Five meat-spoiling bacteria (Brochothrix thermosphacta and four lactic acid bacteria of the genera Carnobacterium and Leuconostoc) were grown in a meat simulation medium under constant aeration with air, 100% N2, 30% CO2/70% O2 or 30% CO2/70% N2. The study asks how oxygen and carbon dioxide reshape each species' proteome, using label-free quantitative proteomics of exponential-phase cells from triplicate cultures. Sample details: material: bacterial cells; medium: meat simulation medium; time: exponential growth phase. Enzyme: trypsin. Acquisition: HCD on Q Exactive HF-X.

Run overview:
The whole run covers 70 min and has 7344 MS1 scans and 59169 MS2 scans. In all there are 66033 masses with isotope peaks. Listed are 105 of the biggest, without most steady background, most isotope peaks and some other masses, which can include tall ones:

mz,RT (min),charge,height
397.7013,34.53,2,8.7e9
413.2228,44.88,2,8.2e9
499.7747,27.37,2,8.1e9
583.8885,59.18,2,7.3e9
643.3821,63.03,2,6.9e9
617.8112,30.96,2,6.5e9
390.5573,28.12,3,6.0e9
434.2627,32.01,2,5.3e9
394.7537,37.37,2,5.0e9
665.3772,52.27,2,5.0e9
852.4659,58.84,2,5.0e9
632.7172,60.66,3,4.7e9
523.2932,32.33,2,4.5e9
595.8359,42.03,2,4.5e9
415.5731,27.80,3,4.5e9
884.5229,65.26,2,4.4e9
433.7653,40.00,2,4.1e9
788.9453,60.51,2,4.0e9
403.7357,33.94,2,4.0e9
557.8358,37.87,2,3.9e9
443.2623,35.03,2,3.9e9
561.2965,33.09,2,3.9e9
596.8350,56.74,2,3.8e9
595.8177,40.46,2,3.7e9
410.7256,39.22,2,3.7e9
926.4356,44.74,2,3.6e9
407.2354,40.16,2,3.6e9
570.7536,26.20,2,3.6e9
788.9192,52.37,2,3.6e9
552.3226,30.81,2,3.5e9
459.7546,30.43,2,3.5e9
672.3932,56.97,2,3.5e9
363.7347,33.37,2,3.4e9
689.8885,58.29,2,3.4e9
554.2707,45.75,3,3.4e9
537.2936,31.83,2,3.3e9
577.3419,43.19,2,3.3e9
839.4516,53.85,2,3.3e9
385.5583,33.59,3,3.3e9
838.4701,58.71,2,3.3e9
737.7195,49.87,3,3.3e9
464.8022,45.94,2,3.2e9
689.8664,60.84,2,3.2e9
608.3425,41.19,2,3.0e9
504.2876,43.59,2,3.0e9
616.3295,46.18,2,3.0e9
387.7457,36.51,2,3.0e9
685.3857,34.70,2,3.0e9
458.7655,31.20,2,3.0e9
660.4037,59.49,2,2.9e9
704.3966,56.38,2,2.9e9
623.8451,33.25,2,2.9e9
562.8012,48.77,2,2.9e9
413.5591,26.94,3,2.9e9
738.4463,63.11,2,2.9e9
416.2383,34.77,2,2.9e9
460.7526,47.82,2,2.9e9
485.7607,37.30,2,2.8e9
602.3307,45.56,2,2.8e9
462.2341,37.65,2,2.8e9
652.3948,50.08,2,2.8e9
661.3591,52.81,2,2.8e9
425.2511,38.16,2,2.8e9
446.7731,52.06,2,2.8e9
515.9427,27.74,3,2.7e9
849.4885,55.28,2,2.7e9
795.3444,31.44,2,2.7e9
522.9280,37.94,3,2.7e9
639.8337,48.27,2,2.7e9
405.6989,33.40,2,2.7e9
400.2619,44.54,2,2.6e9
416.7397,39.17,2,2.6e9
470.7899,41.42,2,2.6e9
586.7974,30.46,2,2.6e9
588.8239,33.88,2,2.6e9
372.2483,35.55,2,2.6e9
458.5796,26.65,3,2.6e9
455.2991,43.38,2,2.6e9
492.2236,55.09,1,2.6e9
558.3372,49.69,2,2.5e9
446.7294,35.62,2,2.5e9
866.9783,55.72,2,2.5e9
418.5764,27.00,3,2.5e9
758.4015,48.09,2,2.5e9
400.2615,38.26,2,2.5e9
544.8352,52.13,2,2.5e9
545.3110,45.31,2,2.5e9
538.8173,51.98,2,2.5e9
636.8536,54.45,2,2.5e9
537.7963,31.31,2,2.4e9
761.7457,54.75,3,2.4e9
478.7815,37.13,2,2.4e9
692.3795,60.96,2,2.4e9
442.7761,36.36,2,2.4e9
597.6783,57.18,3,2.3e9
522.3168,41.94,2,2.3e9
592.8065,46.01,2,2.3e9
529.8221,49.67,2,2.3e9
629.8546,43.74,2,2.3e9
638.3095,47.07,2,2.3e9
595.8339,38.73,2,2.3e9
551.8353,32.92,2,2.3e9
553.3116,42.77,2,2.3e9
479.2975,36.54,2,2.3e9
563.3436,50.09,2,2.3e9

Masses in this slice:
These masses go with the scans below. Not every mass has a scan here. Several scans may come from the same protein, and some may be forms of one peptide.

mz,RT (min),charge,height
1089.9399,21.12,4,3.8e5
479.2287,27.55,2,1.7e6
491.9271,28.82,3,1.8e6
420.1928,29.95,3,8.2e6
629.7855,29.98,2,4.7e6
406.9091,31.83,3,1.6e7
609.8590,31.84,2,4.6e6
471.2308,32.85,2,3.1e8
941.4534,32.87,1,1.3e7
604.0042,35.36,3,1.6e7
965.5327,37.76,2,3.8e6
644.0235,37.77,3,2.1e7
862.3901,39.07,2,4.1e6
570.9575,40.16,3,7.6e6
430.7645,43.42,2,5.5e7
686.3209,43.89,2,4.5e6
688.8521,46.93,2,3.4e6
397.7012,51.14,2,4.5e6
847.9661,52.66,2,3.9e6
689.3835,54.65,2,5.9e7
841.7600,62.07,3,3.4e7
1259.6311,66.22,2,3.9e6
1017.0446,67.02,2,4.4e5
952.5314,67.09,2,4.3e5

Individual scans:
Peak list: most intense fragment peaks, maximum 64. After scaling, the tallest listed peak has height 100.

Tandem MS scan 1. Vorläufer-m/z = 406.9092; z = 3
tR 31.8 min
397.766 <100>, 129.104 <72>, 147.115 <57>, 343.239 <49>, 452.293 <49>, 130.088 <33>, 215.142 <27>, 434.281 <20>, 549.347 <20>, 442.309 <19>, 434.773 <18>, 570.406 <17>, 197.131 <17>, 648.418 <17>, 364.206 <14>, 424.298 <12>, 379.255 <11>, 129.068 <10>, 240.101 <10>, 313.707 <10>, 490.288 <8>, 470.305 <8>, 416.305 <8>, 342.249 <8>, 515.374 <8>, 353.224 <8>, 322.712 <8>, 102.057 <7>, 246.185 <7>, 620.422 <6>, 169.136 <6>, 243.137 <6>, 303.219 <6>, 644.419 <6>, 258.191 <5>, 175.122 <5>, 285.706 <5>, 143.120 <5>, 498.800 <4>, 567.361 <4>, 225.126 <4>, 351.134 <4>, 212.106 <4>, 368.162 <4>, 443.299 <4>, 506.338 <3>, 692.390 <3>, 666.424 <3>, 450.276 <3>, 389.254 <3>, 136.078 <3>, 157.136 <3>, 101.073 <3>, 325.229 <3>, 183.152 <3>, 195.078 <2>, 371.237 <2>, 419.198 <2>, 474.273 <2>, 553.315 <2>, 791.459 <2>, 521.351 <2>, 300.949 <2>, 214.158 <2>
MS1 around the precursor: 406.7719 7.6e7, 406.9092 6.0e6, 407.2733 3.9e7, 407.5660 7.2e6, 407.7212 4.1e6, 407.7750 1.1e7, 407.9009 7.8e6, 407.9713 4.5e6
Top candidate: LADKVTETTLK - 90%
Fragment matches: 130.088 y1-NH3+; 147.115 y1+; 157.136 a2+; 343.239 y3-H2O+; 553.315 y10++; 692.390 y6+; 791.459 y7+

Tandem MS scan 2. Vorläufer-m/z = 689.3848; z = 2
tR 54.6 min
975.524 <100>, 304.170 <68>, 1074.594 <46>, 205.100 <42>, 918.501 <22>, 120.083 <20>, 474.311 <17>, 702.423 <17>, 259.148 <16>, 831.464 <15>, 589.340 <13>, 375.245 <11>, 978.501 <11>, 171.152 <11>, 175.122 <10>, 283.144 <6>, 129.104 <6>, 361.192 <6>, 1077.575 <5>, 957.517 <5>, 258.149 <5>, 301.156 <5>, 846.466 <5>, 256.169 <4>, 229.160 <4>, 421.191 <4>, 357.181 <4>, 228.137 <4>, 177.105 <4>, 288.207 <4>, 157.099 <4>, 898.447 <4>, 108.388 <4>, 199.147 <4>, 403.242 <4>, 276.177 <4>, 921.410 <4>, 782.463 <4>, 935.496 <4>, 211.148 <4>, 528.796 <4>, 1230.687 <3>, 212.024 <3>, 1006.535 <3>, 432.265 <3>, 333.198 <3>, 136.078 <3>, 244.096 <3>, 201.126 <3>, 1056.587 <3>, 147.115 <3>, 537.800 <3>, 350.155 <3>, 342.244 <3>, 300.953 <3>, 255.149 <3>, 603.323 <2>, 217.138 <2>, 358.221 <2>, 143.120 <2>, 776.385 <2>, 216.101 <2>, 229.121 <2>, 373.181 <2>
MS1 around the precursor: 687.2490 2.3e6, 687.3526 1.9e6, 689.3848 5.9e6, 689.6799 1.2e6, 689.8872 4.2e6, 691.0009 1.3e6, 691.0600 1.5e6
Top candidate: FGVVGSEIDSVIR - 99%
Fragment matches: 120.083 imm F; 129.104 internal GV-CO; 157.099 internal GV; 171.152 internal VV-CO; 175.122 y1+; 177.105 a2+; 199.147 internal VV; 201.126 internal ID-CO; 205.100 b2+; 229.121 internal ID; 256.169 internal GVV; 276.177 a3+; 288.207 y2+; 304.170 b3+; 375.245 a4+; 403.242 b4+; 474.311 y4+; 528.796 y10-H2O++; 537.800 y10++; 589.340 y5+; 702.423 y6+; 831.464 y7+; 918.501 y8+; 957.517 y9-H2O+; 975.524 y9+; 1056.587 y10-H2O+; 1074.594 y10+; 1230.687 y12+

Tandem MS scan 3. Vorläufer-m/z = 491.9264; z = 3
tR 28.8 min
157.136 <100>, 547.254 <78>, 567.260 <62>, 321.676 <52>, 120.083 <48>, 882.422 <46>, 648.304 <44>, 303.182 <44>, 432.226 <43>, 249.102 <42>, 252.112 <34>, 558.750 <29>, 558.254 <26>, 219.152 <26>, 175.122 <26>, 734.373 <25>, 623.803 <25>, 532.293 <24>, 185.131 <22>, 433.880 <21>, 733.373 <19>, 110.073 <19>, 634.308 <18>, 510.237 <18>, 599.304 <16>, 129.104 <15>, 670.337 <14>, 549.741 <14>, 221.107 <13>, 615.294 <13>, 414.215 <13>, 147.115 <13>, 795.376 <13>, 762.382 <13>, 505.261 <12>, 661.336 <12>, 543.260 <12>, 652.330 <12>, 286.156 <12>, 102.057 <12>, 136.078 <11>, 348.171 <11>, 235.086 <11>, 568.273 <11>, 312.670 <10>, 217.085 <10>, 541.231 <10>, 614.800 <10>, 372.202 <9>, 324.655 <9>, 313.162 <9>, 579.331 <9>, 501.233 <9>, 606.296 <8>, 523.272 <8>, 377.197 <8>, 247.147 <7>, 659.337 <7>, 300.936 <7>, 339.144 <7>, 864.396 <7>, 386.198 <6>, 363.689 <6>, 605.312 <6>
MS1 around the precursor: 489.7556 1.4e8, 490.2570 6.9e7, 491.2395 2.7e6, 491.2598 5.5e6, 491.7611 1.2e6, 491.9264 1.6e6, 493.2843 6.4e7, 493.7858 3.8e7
Top candidate: YVHQAITEGSNVR - 85% or anything else - 15%
Fragment matches: 102.057 imm E; 110.073 imm H; 136.078 imm Y; 175.122 y1+; 532.293 y5+; 599.304 b5+; 661.336 y6+; 762.382 y7+

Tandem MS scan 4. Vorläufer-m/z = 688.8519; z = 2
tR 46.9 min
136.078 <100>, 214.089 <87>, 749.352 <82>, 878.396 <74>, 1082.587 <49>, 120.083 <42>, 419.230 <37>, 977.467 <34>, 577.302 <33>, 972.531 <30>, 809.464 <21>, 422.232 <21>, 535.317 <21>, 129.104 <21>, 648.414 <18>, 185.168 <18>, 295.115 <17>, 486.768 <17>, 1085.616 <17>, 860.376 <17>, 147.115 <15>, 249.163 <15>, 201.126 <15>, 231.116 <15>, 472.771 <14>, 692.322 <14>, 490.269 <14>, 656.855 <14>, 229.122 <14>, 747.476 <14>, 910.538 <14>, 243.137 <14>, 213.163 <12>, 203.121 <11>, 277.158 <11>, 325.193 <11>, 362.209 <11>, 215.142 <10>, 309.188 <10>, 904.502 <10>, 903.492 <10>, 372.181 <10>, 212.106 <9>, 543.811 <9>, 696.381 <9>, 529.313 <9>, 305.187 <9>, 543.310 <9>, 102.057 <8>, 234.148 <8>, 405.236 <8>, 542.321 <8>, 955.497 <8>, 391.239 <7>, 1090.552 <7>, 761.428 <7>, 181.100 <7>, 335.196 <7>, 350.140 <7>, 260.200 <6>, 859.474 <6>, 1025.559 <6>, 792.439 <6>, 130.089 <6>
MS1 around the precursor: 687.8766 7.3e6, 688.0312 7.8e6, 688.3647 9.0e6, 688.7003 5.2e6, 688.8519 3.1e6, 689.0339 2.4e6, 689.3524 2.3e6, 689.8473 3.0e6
Top candidate: FM(+15.99)GDYVILSTSK - 99%
Fragment matches: 120.083 imm F; 129.104 y1-H2O+; 130.089 y1-NH3+; 136.078 imm Y; 147.115 y1+; 231.116 b2-CH4SO+; 234.148 y2+; 295.115 b2+; 335.196 y3+; 422.232 y4+; 535.317 y5+; 656.855 p-CH4SO++; 747.476 y7+; 910.538 y8+; 1025.559 y9+; 1082.587 y10+

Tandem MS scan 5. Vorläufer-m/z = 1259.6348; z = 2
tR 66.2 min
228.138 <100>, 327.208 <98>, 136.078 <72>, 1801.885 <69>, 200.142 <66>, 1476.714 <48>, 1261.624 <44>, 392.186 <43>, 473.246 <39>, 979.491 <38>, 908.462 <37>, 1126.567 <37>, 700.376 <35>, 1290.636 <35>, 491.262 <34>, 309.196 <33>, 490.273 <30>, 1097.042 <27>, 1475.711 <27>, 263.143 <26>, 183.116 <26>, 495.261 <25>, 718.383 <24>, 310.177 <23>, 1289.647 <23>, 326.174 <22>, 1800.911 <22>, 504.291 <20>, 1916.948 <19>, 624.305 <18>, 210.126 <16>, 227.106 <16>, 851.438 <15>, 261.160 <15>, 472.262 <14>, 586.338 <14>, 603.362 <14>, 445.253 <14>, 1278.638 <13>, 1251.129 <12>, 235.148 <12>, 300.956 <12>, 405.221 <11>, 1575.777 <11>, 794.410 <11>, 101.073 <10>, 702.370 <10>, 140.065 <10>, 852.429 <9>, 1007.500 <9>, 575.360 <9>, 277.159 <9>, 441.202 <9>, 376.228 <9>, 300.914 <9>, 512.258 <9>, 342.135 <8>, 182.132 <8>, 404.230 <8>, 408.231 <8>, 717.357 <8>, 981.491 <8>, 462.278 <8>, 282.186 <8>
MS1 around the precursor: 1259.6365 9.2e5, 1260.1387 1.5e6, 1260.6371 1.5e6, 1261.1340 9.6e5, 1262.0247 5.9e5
Top candidate: QVVYLDPEVWYFAGGGIESFNK - 99%
Fragment matches: 101.073 a1+; 136.078 imm Y; 200.142 a2+; 210.126 b2-H2O+; 227.106 internal PE; 228.138 b2+; 235.148 internal VY-CO; 261.160 y2+; 263.143 internal VY; 277.159 internal YL; 309.196 b3-H2O+; 310.177 b3-NH3+; 326.174 internal LDP; 327.208 b3+; 342.135 internal DPE; 376.228 internal VYL; 392.186 internal YLD; 408.231 y3+; 441.202 internal DPEV; 462.278 a4+; 472.262 b4-H2O+; 473.246 b4-NH3+; 490.273 b4+; 495.261 y4+; 512.258 internal PEVW; 575.360 a5+; 586.338 b5-NH3+; 603.362 b5+; 624.305 y5+; 700.376 b6-H2O+; 718.383 b6+; 794.410 y7+; 851.438 y8+; 852.429 y15++; 908.462 y9+; 979.491 y10+; 1126.567 y11+; 1251.129 p-NH3++; 1289.647 y12+; 1475.711 y13+; 1476.714 y13+ iso1; 1800.911 y16+

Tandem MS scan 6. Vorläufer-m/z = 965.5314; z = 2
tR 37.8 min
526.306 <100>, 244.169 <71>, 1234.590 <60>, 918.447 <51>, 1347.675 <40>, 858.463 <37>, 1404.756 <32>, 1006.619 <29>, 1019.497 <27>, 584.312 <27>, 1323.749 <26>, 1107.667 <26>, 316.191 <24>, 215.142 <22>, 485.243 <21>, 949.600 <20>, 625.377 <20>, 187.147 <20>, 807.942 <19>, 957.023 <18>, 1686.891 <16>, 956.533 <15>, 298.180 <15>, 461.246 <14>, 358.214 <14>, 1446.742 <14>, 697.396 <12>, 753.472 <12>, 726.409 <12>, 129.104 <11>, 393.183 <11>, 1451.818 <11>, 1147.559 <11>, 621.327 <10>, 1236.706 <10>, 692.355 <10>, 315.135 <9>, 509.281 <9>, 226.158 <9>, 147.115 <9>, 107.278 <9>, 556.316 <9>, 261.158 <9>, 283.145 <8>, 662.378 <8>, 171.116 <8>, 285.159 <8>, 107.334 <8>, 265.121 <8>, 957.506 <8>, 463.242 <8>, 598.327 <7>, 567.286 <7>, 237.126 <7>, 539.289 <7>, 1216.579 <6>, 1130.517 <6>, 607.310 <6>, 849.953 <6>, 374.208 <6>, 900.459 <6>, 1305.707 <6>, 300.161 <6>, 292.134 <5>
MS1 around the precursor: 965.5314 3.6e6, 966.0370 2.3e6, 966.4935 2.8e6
Top candidate: TITYQSETGPVKVPANPK - 99%
Fragment matches: 129.104 y1-H2O+; 147.115 y1+; 187.147 a2+; 215.142 b2+; 226.158 y2-H2O+; 237.126 internal TY-CO; 244.169 y2+; 265.121 internal TY; 283.145 internal PAN; 292.134 internal YQ; 298.180 b3-H2O+; 316.191 b3+; 358.214 y3+; 393.183 internal TYQ; 461.246 b4-H2O+; 509.281 y5-NH3+; 526.306 y5+; 625.377 y6+; 662.378 y13++; 726.409 y14++; 753.472 y7+; 807.942 y15++; 849.953 y16-NH3++; 858.463 y16++; 949.600 y9+; 956.533 p-H2O++; 957.023 p-NH3++; 1006.619 y10+; 1107.667 y11+; 1236.706 y12+; 1323.749 y13+; 1404.756 b13+; 1451.818 y14+; 1686.891 b16+
Probable co-eluting peptide: VAEGQVISQTPEAGTAMNK [z=2] - 171.116 b2+; 261.158 y2+; 300.161 b3+; 463.242 y4+; 485.243 b5+; 584.312 b6+; 697.396 b7+; 918.447 y9+; 1019.497 y10+; 1147.559 y11+; 1234.590 y12+; 1347.675 y13+; 1446.742 y14+

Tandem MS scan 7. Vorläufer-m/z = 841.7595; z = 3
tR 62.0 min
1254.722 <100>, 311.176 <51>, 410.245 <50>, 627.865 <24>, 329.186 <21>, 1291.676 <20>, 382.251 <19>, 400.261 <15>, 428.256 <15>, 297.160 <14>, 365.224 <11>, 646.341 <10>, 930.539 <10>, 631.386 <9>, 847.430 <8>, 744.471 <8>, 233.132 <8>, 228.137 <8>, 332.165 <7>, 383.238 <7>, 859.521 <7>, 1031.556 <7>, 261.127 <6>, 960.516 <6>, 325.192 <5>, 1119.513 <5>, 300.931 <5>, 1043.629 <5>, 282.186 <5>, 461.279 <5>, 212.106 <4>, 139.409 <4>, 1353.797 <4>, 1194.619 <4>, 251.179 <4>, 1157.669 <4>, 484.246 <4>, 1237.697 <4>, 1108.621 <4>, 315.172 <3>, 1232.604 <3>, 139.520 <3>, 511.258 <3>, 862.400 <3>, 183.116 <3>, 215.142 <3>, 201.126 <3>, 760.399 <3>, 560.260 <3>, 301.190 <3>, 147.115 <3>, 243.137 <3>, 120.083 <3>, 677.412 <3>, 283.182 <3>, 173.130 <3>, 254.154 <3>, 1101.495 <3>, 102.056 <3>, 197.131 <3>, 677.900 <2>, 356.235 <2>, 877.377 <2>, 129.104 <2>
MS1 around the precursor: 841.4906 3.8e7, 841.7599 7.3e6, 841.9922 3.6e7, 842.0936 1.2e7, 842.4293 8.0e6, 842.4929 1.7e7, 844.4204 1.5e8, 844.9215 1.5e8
Top candidate: EQKNDFDLEIPYALSYLSYSK - 99%
Fragment matches: 102.056 a1+; 120.083 imm F; 129.104 y1-H2O+; 147.115 y1+; 484.246 y4+; 560.260 b9++; 646.341 y11++; 760.399 y6+; 847.430 y7+; 877.377 b7+; 960.516 y8+; 1031.556 y9+; 1101.495 b9-H2O+; 1119.513 b9+; 1194.619 y10+; 1232.604 b10+; 1291.676 y11+
Probable co-eluting peptide: GGLTVPNLADLGLSNIK [z=2] - 228.137 b3+; 329.186 b4+; 428.256 b5+; 461.279 y4+; 631.386 y6+; 744.471 y7+; 930.539 y9+; 1043.629 y10+; 1108.621 b12+; 1157.669 y11+; 1254.722 y12+; 1353.797 y13+

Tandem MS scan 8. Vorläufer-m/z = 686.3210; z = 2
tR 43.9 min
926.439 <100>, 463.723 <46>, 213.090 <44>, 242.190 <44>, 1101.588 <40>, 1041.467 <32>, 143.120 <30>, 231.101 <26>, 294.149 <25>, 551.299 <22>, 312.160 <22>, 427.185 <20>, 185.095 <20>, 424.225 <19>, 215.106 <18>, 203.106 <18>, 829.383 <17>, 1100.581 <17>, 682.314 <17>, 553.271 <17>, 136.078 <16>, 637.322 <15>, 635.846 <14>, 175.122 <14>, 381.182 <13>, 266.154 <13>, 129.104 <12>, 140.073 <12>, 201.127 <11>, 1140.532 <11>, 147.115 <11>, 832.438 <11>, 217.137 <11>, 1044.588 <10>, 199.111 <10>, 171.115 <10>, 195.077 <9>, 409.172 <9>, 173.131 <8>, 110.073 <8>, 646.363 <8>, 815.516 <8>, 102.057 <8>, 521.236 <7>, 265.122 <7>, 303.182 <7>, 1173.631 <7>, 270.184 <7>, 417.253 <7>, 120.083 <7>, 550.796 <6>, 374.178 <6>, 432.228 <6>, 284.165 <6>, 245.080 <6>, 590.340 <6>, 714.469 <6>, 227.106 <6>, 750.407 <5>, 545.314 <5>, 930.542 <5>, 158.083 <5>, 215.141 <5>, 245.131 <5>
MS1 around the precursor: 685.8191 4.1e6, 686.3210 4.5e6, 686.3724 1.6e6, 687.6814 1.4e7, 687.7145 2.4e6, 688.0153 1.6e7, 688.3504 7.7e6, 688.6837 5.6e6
Top candidate: ETVDPFEEGGYK selected as M+1 - 99%
Fragment matches: 102.057 a1+; 120.083 imm F; 129.104 y1-H2O+; 136.078 imm Y; 147.115 y1+; 173.131 internal TV-CO; 201.127 internal TV; 203.106 a2+; 213.090 b2-H2O+; 215.106 internal VD; 217.137 internal PF-CO; 231.101 b2+; 245.131 internal PF; 312.160 b3-H2O+; 374.178 internal PFE; 424.225 y4+; 427.185 b4-H2O+; 463.723 y8++; 521.236 y9++; 553.271 y5+; 682.314 y6+; 829.383 y7+; 926.439 y8+; 1041.467 y9+; 1140.532 y10+

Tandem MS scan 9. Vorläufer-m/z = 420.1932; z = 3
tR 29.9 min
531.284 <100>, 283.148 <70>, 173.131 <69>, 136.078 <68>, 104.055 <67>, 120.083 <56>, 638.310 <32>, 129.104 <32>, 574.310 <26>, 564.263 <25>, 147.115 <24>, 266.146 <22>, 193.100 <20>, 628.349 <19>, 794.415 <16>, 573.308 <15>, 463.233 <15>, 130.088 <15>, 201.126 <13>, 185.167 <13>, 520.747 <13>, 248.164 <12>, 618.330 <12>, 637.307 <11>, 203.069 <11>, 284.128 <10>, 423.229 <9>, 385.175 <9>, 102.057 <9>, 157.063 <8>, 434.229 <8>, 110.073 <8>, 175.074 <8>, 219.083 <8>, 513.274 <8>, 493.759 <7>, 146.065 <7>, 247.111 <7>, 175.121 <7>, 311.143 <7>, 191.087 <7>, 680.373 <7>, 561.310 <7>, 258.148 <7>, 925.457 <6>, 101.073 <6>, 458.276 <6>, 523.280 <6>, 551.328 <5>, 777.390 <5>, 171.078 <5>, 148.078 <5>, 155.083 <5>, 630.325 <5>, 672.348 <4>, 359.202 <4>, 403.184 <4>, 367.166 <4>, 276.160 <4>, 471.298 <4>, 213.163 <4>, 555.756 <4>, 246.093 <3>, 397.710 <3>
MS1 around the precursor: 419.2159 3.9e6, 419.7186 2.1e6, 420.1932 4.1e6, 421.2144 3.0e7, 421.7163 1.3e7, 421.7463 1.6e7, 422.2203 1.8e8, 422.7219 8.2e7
Top candidate: MSDMNEKFEK - 99%
Fragment matches: 102.057 imm E; 104.055 imm M; 120.083 imm F; 129.104 y1-H2O+; 130.088 y1-NH3+; 147.115 y1+; 191.087 a2+; 219.083 b2+; 258.148 y2-H2O+; 276.160 y2+; 397.710 y6++; 423.229 y3+; 463.233 y7++; 520.747 y8++; 551.328 y4+; 555.756 y9-NH3++; 564.263 y9++; 680.373 y5+; 777.390 y6-NH3+; 794.415 y6+; 925.457 y7+

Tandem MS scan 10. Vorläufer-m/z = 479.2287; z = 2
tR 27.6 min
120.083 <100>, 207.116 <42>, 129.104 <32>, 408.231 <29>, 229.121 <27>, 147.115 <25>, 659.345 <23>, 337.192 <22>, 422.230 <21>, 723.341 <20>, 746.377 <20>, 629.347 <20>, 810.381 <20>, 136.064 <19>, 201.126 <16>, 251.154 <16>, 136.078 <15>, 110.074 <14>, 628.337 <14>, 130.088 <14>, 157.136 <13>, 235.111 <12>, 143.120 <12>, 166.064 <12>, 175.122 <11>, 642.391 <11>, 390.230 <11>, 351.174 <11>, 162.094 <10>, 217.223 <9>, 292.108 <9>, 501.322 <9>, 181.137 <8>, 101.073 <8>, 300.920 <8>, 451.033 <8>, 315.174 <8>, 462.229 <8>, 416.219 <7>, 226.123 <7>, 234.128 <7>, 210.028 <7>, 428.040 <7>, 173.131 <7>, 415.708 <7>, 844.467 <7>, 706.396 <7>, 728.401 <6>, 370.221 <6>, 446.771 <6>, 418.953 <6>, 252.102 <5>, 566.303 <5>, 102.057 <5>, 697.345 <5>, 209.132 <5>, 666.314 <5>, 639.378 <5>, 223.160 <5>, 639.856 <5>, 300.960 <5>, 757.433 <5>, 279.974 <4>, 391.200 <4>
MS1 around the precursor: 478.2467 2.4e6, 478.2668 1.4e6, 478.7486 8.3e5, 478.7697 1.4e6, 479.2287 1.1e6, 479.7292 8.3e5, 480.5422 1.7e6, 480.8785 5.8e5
Top candidate: FSGSVEGM(+15.99)K - 99%
Fragment matches: 102.057 imm E; 120.083 imm F; 129.104 y1-H2O+; 130.088 y1-NH3+; 147.115 y1+; 207.116 a2+; 235.111 b2+; 351.174 y3+; 416.219 y4-CH4SO+; 659.345 y7-CH4SO+; 666.314 y6+; 723.341 y7+; 746.377 y8-CH4SO+; 810.381 y8+

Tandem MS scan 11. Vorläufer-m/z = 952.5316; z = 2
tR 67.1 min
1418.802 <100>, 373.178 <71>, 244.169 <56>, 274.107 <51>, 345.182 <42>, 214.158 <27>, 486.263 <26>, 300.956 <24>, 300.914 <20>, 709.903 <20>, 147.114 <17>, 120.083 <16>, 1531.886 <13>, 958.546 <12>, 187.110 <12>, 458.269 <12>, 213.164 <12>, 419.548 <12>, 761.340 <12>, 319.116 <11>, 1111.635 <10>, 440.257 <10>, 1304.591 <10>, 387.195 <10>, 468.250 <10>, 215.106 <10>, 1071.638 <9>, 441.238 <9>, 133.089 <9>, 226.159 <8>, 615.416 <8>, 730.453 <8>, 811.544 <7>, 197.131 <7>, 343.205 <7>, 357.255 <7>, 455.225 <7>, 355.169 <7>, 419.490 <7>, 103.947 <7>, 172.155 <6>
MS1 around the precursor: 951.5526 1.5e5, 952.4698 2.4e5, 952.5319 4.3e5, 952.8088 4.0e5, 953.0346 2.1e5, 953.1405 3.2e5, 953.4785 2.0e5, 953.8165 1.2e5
Top candidate: SADVLPSYLVEDLEIIK - 90%
Fragment matches: 147.114 y1+; 187.110 internal DV-CO; 213.164 internal VL; 215.106 internal DV; 274.107 b3+; 345.182 a4+; 355.169 b4-H2O+; 373.178 b4+; 458.269 a5+; 468.250 b5-H2O+; 486.263 b5+; 615.416 y5+; 709.903 y12++; 730.453 y6+; 1071.638 y9+; 1418.802 y12+; 1531.886 y13+

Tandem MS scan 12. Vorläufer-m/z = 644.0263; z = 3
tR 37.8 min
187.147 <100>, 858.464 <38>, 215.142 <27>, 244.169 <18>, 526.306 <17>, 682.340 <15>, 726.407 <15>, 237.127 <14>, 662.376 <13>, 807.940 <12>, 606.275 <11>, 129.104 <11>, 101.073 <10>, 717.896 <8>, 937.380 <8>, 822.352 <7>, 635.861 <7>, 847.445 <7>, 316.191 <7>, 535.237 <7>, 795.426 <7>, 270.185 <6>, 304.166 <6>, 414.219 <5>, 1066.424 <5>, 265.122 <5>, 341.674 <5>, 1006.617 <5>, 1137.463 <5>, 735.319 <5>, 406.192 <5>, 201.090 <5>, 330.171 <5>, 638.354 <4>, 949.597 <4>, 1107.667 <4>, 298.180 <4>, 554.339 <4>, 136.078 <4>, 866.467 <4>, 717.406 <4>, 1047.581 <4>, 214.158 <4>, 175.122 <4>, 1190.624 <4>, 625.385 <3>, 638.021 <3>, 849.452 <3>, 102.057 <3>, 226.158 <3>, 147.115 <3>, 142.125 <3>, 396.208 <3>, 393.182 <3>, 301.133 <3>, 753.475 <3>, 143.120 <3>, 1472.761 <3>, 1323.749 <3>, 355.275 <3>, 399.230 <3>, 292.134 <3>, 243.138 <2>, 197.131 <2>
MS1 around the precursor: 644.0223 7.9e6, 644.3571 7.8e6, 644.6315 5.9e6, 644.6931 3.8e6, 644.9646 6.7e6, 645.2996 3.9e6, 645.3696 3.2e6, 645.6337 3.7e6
Same neutral mass as scan 6, in a different charge state and at about the same time. Recurring here: scan 6's y9+, y10+, y11+, y13+, y13++, y14++, y15++ and y16++.
Top candidate: TITYQSETGPVKVPANPK - 99%
Fragment matches: 101.073 imm Q; 102.057 imm E; 129.104 y1-H2O+; 136.078 imm Y; 147.115 y1+; 187.147 a2+; 197.131 b2-H2O+; 215.142 b2+; 226.158 y2-H2O+; 237.127 internal TY-CO; 244.169 y2+; 265.122 internal TY; 292.134 internal YQ; 298.180 b3-H2O+; 316.191 b3+; 393.182 internal TYQ; 526.306 y5+; 554.339 y11++; 638.021 p-H2O+++; 638.354 p-NH3+++; 662.376 y13++; 717.406 y14-H2O++; 717.896 y14-NH3++; 726.407 y14++; 753.475 y7+; 807.940 y15++; 849.452 y16-H2O++; 858.464 y16++; 949.597 y9+; 1006.617 y10+; 1107.667 y11+; 1323.749 y13+
Probable co-eluting peptide: HYLPNGLAEDSEAEC(+57.02)AR [z=3] - 175.122 y1+; 301.133 b2+; 406.192 y3+; 414.219 b3+; 535.237 y4+; 606.275 y5+; 682.340 b6+; 735.319 y6+; 795.426 b7+; 822.352 y7+; 866.467 b8+; 937.380 y8+; 1066.424 y9+; 1137.463 y10+

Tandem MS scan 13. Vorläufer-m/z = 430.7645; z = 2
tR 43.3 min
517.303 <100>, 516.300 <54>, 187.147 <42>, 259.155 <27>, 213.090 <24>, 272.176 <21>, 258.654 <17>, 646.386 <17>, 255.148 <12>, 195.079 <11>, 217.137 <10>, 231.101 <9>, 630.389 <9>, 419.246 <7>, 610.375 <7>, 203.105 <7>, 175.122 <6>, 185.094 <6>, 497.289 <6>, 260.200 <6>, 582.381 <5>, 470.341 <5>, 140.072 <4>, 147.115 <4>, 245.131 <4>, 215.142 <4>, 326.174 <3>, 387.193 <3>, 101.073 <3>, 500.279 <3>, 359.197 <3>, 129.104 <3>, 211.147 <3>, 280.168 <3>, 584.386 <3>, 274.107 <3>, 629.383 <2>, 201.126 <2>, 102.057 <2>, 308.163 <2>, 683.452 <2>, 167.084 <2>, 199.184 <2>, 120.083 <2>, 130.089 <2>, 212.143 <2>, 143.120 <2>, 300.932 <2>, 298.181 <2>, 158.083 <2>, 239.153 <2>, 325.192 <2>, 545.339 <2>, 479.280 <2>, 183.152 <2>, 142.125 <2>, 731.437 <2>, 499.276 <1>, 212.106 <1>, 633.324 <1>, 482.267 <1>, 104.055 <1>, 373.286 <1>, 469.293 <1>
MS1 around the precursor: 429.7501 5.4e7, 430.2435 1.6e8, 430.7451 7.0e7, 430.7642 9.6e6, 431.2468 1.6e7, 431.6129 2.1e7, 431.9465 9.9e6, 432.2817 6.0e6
Top candidate: TITDGLLK - 70% or anything else - 30%
Fragment matches: 129.104 y1-H2O+; 130.089 y1-NH3+; 147.115 y1+; 187.147 a2+; 215.142 b2+; 260.200 y2+; 298.181 b3-H2O+; 373.286 y3+; 545.339 y5+; 646.386 y6+
Probable co-eluting peptide: VRPGSIVNPLIK [z=3] - 470.341 y4+; 497.289 b5+; 584.386 y5+; 610.375 b6+; 683.452 y6+

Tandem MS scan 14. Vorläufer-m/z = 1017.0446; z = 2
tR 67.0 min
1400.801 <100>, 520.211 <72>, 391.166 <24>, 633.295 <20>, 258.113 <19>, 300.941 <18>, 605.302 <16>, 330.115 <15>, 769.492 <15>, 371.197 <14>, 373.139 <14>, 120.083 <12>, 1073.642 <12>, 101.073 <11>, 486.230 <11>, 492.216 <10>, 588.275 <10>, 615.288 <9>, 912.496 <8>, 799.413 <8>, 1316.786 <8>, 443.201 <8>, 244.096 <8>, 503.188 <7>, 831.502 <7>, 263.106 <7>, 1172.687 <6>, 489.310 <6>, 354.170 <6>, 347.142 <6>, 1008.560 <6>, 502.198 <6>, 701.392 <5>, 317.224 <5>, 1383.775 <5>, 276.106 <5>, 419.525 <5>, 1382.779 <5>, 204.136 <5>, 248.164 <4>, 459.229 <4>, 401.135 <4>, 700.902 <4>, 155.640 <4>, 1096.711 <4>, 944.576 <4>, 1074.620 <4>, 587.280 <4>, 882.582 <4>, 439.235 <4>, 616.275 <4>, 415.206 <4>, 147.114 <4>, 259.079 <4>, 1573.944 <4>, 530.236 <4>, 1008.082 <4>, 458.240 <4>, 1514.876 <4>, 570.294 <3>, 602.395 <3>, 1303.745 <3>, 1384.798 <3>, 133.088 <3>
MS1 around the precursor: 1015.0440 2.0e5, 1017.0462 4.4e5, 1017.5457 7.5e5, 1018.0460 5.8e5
Top candidate: FDQEIPMVELTQILQTK - 90%
Fragment matches: 101.073 imm Q; 120.083 imm F; 147.114 y1+; 244.096 internal DQ; 248.164 y2+; 258.113 internal QE; 263.106 b2+; 371.197 internal QEI; 373.139 internal DQE; 391.166 b3+; 489.310 y4+; 492.216 a4+; 502.198 b4-H2O+; 503.188 b4-NH3+; 520.211 b4+; 602.395 y5+; 605.302 a5+; 615.288 b5-H2O+; 616.275 b5-NH3+; 633.295 b5+; 700.902 y12++; 831.502 y7+; 1073.642 y9+; 1303.745 y11+; 1382.779 y12-H2O+; 1383.775 y12-NH3+; 1400.801 y12+

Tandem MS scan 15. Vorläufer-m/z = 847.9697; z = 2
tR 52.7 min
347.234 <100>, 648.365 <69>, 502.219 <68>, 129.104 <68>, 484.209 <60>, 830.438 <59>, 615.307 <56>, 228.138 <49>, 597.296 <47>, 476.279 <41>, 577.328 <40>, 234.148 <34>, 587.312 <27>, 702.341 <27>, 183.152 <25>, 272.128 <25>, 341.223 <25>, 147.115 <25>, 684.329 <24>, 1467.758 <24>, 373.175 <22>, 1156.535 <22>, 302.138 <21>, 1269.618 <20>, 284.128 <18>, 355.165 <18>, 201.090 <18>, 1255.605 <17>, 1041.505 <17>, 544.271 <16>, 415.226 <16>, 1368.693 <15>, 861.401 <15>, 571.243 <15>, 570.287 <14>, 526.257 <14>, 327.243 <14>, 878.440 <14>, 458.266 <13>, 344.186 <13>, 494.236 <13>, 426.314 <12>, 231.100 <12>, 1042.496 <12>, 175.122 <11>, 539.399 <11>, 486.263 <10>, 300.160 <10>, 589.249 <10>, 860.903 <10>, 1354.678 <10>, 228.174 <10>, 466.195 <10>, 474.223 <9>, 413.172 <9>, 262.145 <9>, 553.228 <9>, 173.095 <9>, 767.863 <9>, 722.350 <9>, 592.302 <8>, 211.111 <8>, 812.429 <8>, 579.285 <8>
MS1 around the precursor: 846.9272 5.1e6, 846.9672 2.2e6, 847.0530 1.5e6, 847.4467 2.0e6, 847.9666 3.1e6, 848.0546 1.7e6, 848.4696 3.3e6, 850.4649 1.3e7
Top candidate: KVVVLDYGVLDTMDK - 99%
Fragment matches: 129.104 y1-H2O+; 147.115 y1+; 228.174 b2+; 262.145 y2+; 327.243 b3+; 426.314 b4+; 494.236 y4+; 539.399 b5+; 722.350 y6+; 878.440 y8+; 1041.505 y9+; 1156.535 y10+; 1269.618 y11+; 1368.693 y12+; 1467.758 y13+

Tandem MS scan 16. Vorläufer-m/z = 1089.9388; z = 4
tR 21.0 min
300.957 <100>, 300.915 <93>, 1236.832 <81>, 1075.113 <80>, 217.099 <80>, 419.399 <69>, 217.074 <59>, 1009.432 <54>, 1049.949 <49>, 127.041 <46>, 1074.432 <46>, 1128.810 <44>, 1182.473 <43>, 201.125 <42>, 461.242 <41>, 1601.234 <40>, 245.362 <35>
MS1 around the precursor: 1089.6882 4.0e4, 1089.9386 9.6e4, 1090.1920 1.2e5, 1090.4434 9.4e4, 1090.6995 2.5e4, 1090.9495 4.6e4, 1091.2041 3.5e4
Top candidate: no peptide assigned

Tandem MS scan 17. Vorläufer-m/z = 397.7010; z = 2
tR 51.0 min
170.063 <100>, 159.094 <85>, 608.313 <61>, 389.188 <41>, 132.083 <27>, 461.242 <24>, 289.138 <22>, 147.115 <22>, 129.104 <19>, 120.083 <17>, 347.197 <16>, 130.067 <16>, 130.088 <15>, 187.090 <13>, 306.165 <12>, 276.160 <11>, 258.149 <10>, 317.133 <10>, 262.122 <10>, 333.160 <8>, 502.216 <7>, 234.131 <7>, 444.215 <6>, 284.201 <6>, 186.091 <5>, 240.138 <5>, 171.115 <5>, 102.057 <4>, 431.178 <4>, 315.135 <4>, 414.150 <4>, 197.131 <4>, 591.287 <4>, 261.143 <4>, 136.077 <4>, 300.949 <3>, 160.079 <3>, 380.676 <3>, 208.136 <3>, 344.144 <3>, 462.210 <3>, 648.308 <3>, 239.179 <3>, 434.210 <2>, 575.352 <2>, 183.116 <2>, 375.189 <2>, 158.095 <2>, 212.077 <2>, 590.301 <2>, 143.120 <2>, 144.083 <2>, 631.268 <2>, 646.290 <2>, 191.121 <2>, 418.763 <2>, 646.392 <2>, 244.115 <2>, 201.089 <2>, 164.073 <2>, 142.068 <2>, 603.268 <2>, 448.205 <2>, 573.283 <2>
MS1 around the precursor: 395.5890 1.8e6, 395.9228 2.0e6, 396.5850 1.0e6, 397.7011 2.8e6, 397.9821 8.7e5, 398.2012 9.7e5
Top candidate: not identified

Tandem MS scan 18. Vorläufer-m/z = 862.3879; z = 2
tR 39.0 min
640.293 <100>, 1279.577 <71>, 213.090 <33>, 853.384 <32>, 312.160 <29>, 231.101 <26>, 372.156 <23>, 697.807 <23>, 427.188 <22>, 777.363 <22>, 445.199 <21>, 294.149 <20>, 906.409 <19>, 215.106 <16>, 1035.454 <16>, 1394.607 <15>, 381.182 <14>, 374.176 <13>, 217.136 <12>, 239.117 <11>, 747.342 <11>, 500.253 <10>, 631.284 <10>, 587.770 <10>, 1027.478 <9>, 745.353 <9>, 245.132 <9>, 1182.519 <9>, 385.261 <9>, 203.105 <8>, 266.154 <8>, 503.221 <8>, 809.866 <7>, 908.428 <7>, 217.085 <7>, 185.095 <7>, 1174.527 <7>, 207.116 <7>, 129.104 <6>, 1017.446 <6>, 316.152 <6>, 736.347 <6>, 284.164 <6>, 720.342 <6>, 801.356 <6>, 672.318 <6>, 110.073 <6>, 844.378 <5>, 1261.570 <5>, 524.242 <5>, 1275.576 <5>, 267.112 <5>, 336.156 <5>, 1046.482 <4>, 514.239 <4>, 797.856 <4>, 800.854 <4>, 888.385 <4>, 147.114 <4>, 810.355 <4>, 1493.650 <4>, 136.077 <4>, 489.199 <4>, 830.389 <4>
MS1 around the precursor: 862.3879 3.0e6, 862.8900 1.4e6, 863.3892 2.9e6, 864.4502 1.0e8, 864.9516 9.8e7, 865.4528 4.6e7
Top candidate: ETVDPFEEGGYKHES - 99%
Fragment matches: 110.073 imm H; 136.077 imm Y; 203.105 a2+; 213.090 b2-H2O+; 215.106 internal VD; 217.085 y2-H2O+; 217.136 internal PF-CO; 231.101 b2+; 239.117 internal HE-CO; 245.132 internal PF; 267.112 internal HE; 312.160 b3-H2O+; 316.152 internal TVD; 372.156 y3+; 374.176 internal PFE; 427.188 b4-H2O+; 445.199 b4+; 500.253 y4+; 503.221 internal PFEE; 524.242 b5-H2O+; 631.284 y11-H2O++; 640.293 y11++; 697.807 y12++; 720.342 y6+; 747.342 y13++; 777.363 y7+; 800.854 b14-H2O++; 801.356 b14-NH3++; 809.866 b14++; 853.384 p-H2O++; 906.409 y8+; 1017.446 y9-H2O+; 1035.454 y9+; 1182.519 y10+; 1261.570 y11-H2O+; 1279.577 y11+; 1394.607 y12+

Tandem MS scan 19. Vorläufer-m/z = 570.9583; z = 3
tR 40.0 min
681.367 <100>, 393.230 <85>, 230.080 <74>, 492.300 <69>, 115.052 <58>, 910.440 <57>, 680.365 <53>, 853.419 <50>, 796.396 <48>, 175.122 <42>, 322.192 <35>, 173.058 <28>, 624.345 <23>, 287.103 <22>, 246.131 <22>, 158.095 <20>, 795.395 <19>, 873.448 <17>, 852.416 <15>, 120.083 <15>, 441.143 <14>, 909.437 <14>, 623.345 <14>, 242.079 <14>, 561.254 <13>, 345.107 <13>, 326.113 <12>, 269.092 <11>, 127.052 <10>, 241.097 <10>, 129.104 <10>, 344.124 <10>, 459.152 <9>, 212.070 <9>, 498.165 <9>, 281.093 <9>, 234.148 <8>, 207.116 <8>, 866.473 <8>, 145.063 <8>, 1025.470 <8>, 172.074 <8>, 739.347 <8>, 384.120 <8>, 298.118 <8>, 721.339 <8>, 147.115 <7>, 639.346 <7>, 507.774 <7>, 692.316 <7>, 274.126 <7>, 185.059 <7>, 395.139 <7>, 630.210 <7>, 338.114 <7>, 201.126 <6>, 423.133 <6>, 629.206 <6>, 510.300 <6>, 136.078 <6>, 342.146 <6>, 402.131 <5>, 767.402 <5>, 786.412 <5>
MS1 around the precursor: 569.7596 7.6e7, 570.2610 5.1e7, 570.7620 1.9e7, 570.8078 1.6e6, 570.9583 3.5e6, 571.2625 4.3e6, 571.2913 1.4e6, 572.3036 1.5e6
Top candidate: VETHGQSVSFEYISK - 90%
Fragment matches: 120.083 imm F; 129.104 y1-H2O+; 136.078 imm Y; 147.115 y1+; 201.126 a2+; 234.148 y2+; 510.300 y4+; 639.346 y5+; 721.339 b7-H2O+; 739.347 b7+; 786.412 y6+; 873.448 y7+

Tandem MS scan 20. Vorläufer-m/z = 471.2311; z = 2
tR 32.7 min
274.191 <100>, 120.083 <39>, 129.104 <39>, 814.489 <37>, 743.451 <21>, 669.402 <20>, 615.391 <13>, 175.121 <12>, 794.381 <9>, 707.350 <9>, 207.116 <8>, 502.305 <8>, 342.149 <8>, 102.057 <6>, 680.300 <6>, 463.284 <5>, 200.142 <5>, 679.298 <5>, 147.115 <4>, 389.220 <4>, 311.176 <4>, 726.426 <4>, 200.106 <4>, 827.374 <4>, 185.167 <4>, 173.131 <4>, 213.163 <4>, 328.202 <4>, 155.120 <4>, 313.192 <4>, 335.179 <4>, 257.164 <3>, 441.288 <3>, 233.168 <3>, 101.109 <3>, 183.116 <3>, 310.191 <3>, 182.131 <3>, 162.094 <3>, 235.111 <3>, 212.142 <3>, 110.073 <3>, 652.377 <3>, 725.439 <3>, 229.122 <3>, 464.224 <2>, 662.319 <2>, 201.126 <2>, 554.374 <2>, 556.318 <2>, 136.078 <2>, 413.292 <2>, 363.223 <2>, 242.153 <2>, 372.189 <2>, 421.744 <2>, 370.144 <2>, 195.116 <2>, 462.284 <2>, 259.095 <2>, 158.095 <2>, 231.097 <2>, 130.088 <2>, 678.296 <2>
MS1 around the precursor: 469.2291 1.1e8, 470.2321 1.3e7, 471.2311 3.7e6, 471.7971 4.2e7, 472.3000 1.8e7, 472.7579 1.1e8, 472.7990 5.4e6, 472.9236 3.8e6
Against scan 10, the neutral mass is about 16.00 Da lighter. Shared peaks include scan 10's b2+ and y1+. Shifted by that mass: that scan's y3+ to 335.179, y7+ to 707.350, y8+ to 794.381.
Top candidate: FSGSVEGMK - 98%
Fragment matches: 101.109 imm K; 102.057 imm E; 120.083 imm F; 129.104 y1-H2O+; 130.088 y1-NH3+; 147.115 y1+; 207.116 a2+; 235.111 b2+; 335.179 y3+; 464.224 y4+; 707.350 y7+; 794.381 y8+
Probable co-eluting peptide: KAQLIDVR [z=2] - 175.121 y1+; 200.142 b2+; 274.191 y2+; 328.202 b3+; 389.220 y3+; 441.288 b4+; 502.305 y4+; 554.374 b5+; 615.391 y5+; 669.402 b6+; 743.451 y6+; 814.489 y7+

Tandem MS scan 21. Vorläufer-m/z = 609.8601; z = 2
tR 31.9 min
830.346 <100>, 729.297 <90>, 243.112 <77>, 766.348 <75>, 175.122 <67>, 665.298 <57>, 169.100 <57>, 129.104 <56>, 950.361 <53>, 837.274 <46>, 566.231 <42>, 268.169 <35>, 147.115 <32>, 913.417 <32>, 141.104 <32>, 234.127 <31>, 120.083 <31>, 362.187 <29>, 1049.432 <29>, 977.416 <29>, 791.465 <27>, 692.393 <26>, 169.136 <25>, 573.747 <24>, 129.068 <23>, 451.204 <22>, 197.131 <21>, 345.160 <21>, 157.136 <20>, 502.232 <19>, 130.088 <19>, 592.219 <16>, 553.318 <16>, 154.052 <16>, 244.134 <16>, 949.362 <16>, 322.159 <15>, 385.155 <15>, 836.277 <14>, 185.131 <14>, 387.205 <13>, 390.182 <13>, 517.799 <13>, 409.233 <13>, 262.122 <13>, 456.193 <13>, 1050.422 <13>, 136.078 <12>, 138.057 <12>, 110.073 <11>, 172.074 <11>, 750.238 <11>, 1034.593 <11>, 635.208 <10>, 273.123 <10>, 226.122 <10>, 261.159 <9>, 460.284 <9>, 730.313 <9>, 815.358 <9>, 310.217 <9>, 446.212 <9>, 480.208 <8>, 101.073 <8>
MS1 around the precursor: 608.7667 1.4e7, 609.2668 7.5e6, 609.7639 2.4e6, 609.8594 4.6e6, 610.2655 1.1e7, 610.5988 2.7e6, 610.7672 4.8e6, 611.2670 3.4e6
The same neutral mass as scan 1, in a different charge state and at about the same time. Recurring here: scan 1's y1+, y6+, y7+ and y10++.
Top candidate: LADKVTETTLK - 90%
Fragment matches: 129.104 y1-H2O+; 130.088 y1-NH3+; 147.115 y1+; 157.136 a2+; 185.131 b2+; 460.284 y8++; 517.799 y9++; 553.318 y10++; 692.393 y6+; 791.465 y7+; 1034.593 y9+
Probable co-eluting peptide: AGNFTYDEM(+15.99)R [z=2] - 129.068 b2+; 175.122 y1+; 243.112 b3+; 322.159 y2+; 390.182 b4+; 451.204 y3+; 566.231 y4+; 729.297 y5+; 830.346 y6+; 977.416 y7+

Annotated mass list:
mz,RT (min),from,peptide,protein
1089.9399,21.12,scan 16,unknown,-
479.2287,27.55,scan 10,FSGSVEGM(+15.99)K,cydA
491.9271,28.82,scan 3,YVHQAITEGSNVR,Glycoside hydrolase family 1 protein (A0A1D2KTT8)
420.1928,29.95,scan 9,MSDMNEKFEK,ABC transporter (A0A1D2KLY8)
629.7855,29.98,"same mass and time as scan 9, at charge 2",MSDMNEKFEK,ABC transporter (A0A1D2KLY8)
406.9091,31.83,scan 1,LADKVTETTLK,Uncharacterized protein (A0A2X0QBR7)
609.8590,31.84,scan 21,LADKVTETTLK,Uncharacterized protein (A0A2X0QBR7)
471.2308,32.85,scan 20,FSGSVEGMK,cydA
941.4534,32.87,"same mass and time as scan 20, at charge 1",FSGSVEGMK,cydA
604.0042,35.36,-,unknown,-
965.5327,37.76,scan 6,TITYQSETGPVKVPANPK,ABC transporter substrate-binding protein (A0A1D2KS97)
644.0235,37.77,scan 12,TITYQSETGPVKVPANPK,ABC transporter substrate-binding protein (A0A1D2KS97)
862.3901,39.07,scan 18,ETVDPFEEGGYKHES,cydA
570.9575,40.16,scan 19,VETHGQSVSFEYISK,ABC transporter (A0A1D2KLY8)
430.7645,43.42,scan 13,TITDGLLK (uncertain),"ABC transporter substrate-binding protein (A0A1D2KS97), if the peptide is right"
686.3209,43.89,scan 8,ETVDPFEEGGYK selected as M+1,cydA
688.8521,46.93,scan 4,FM(+15.99)GDYVILSTSK,ABC transporter substrate-binding protein (A0A1D2KS97)
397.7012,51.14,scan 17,unknown,-
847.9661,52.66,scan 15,KVVVLDYGVLDTMDK,ABC transporter (A0A1D2KLY8)
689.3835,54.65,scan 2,FGVVGSEIDSVIR,YdhG-like domain-containing protein (A0A291BZT9)
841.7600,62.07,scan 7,EQKNDFDLEIPYALSYLSYSK,cydA
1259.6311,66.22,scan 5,QVVYLDPEVWYFAGGGIESFNK,ABC transporter (A0A1D2KLY8)
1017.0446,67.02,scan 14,FDQEIPMVELTQILQTK,YdhG-like domain-containing protein (A0A291BZT9)
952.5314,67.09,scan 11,SADVLPSYLVEDLEIIK,Glycoside hydrolase family 1 protein (A0A1D2KTT8)

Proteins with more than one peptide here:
- Scans 2 and 14: 2 peptides of YdhG-like domain-containing protein (CNY62_10255, A0A291BZT9). These scans cover residues 70-82 and 101-117 of its 129 residues.
- Scans 3 and 11: 2 peptides of Glycoside hydrolase family 1 protein (CNY62_04565, A0A1D2KTT8). These scans cover residues 271-287 and 398-410 of its 464 residues.
- Scans 4, 6 and 12: 2 peptides of ABC transporter substrate-binding protein (BTBSAS_10010, A0A1D2KS97). These scans cover residues 38-55 and 242-253 of its 307 residues. Scan 13 may belong here too.
- Scans 5, 9, 15 and 19: 4 peptides of ABC transporter (CNY62_05450, A0A1D2KLY8). These scans cover residues 52-66, 121-130, 226-240 and 280-301 of its 312 residues.
- Scans 7, 8, 10, 18 and 20: 4 peptides of Cytochrome bb' ubiquinol oxidase (Subunit I) (cydA, A0A1D2KF79). These scans cover residues 276-305 and 458-472 of its 472 residues.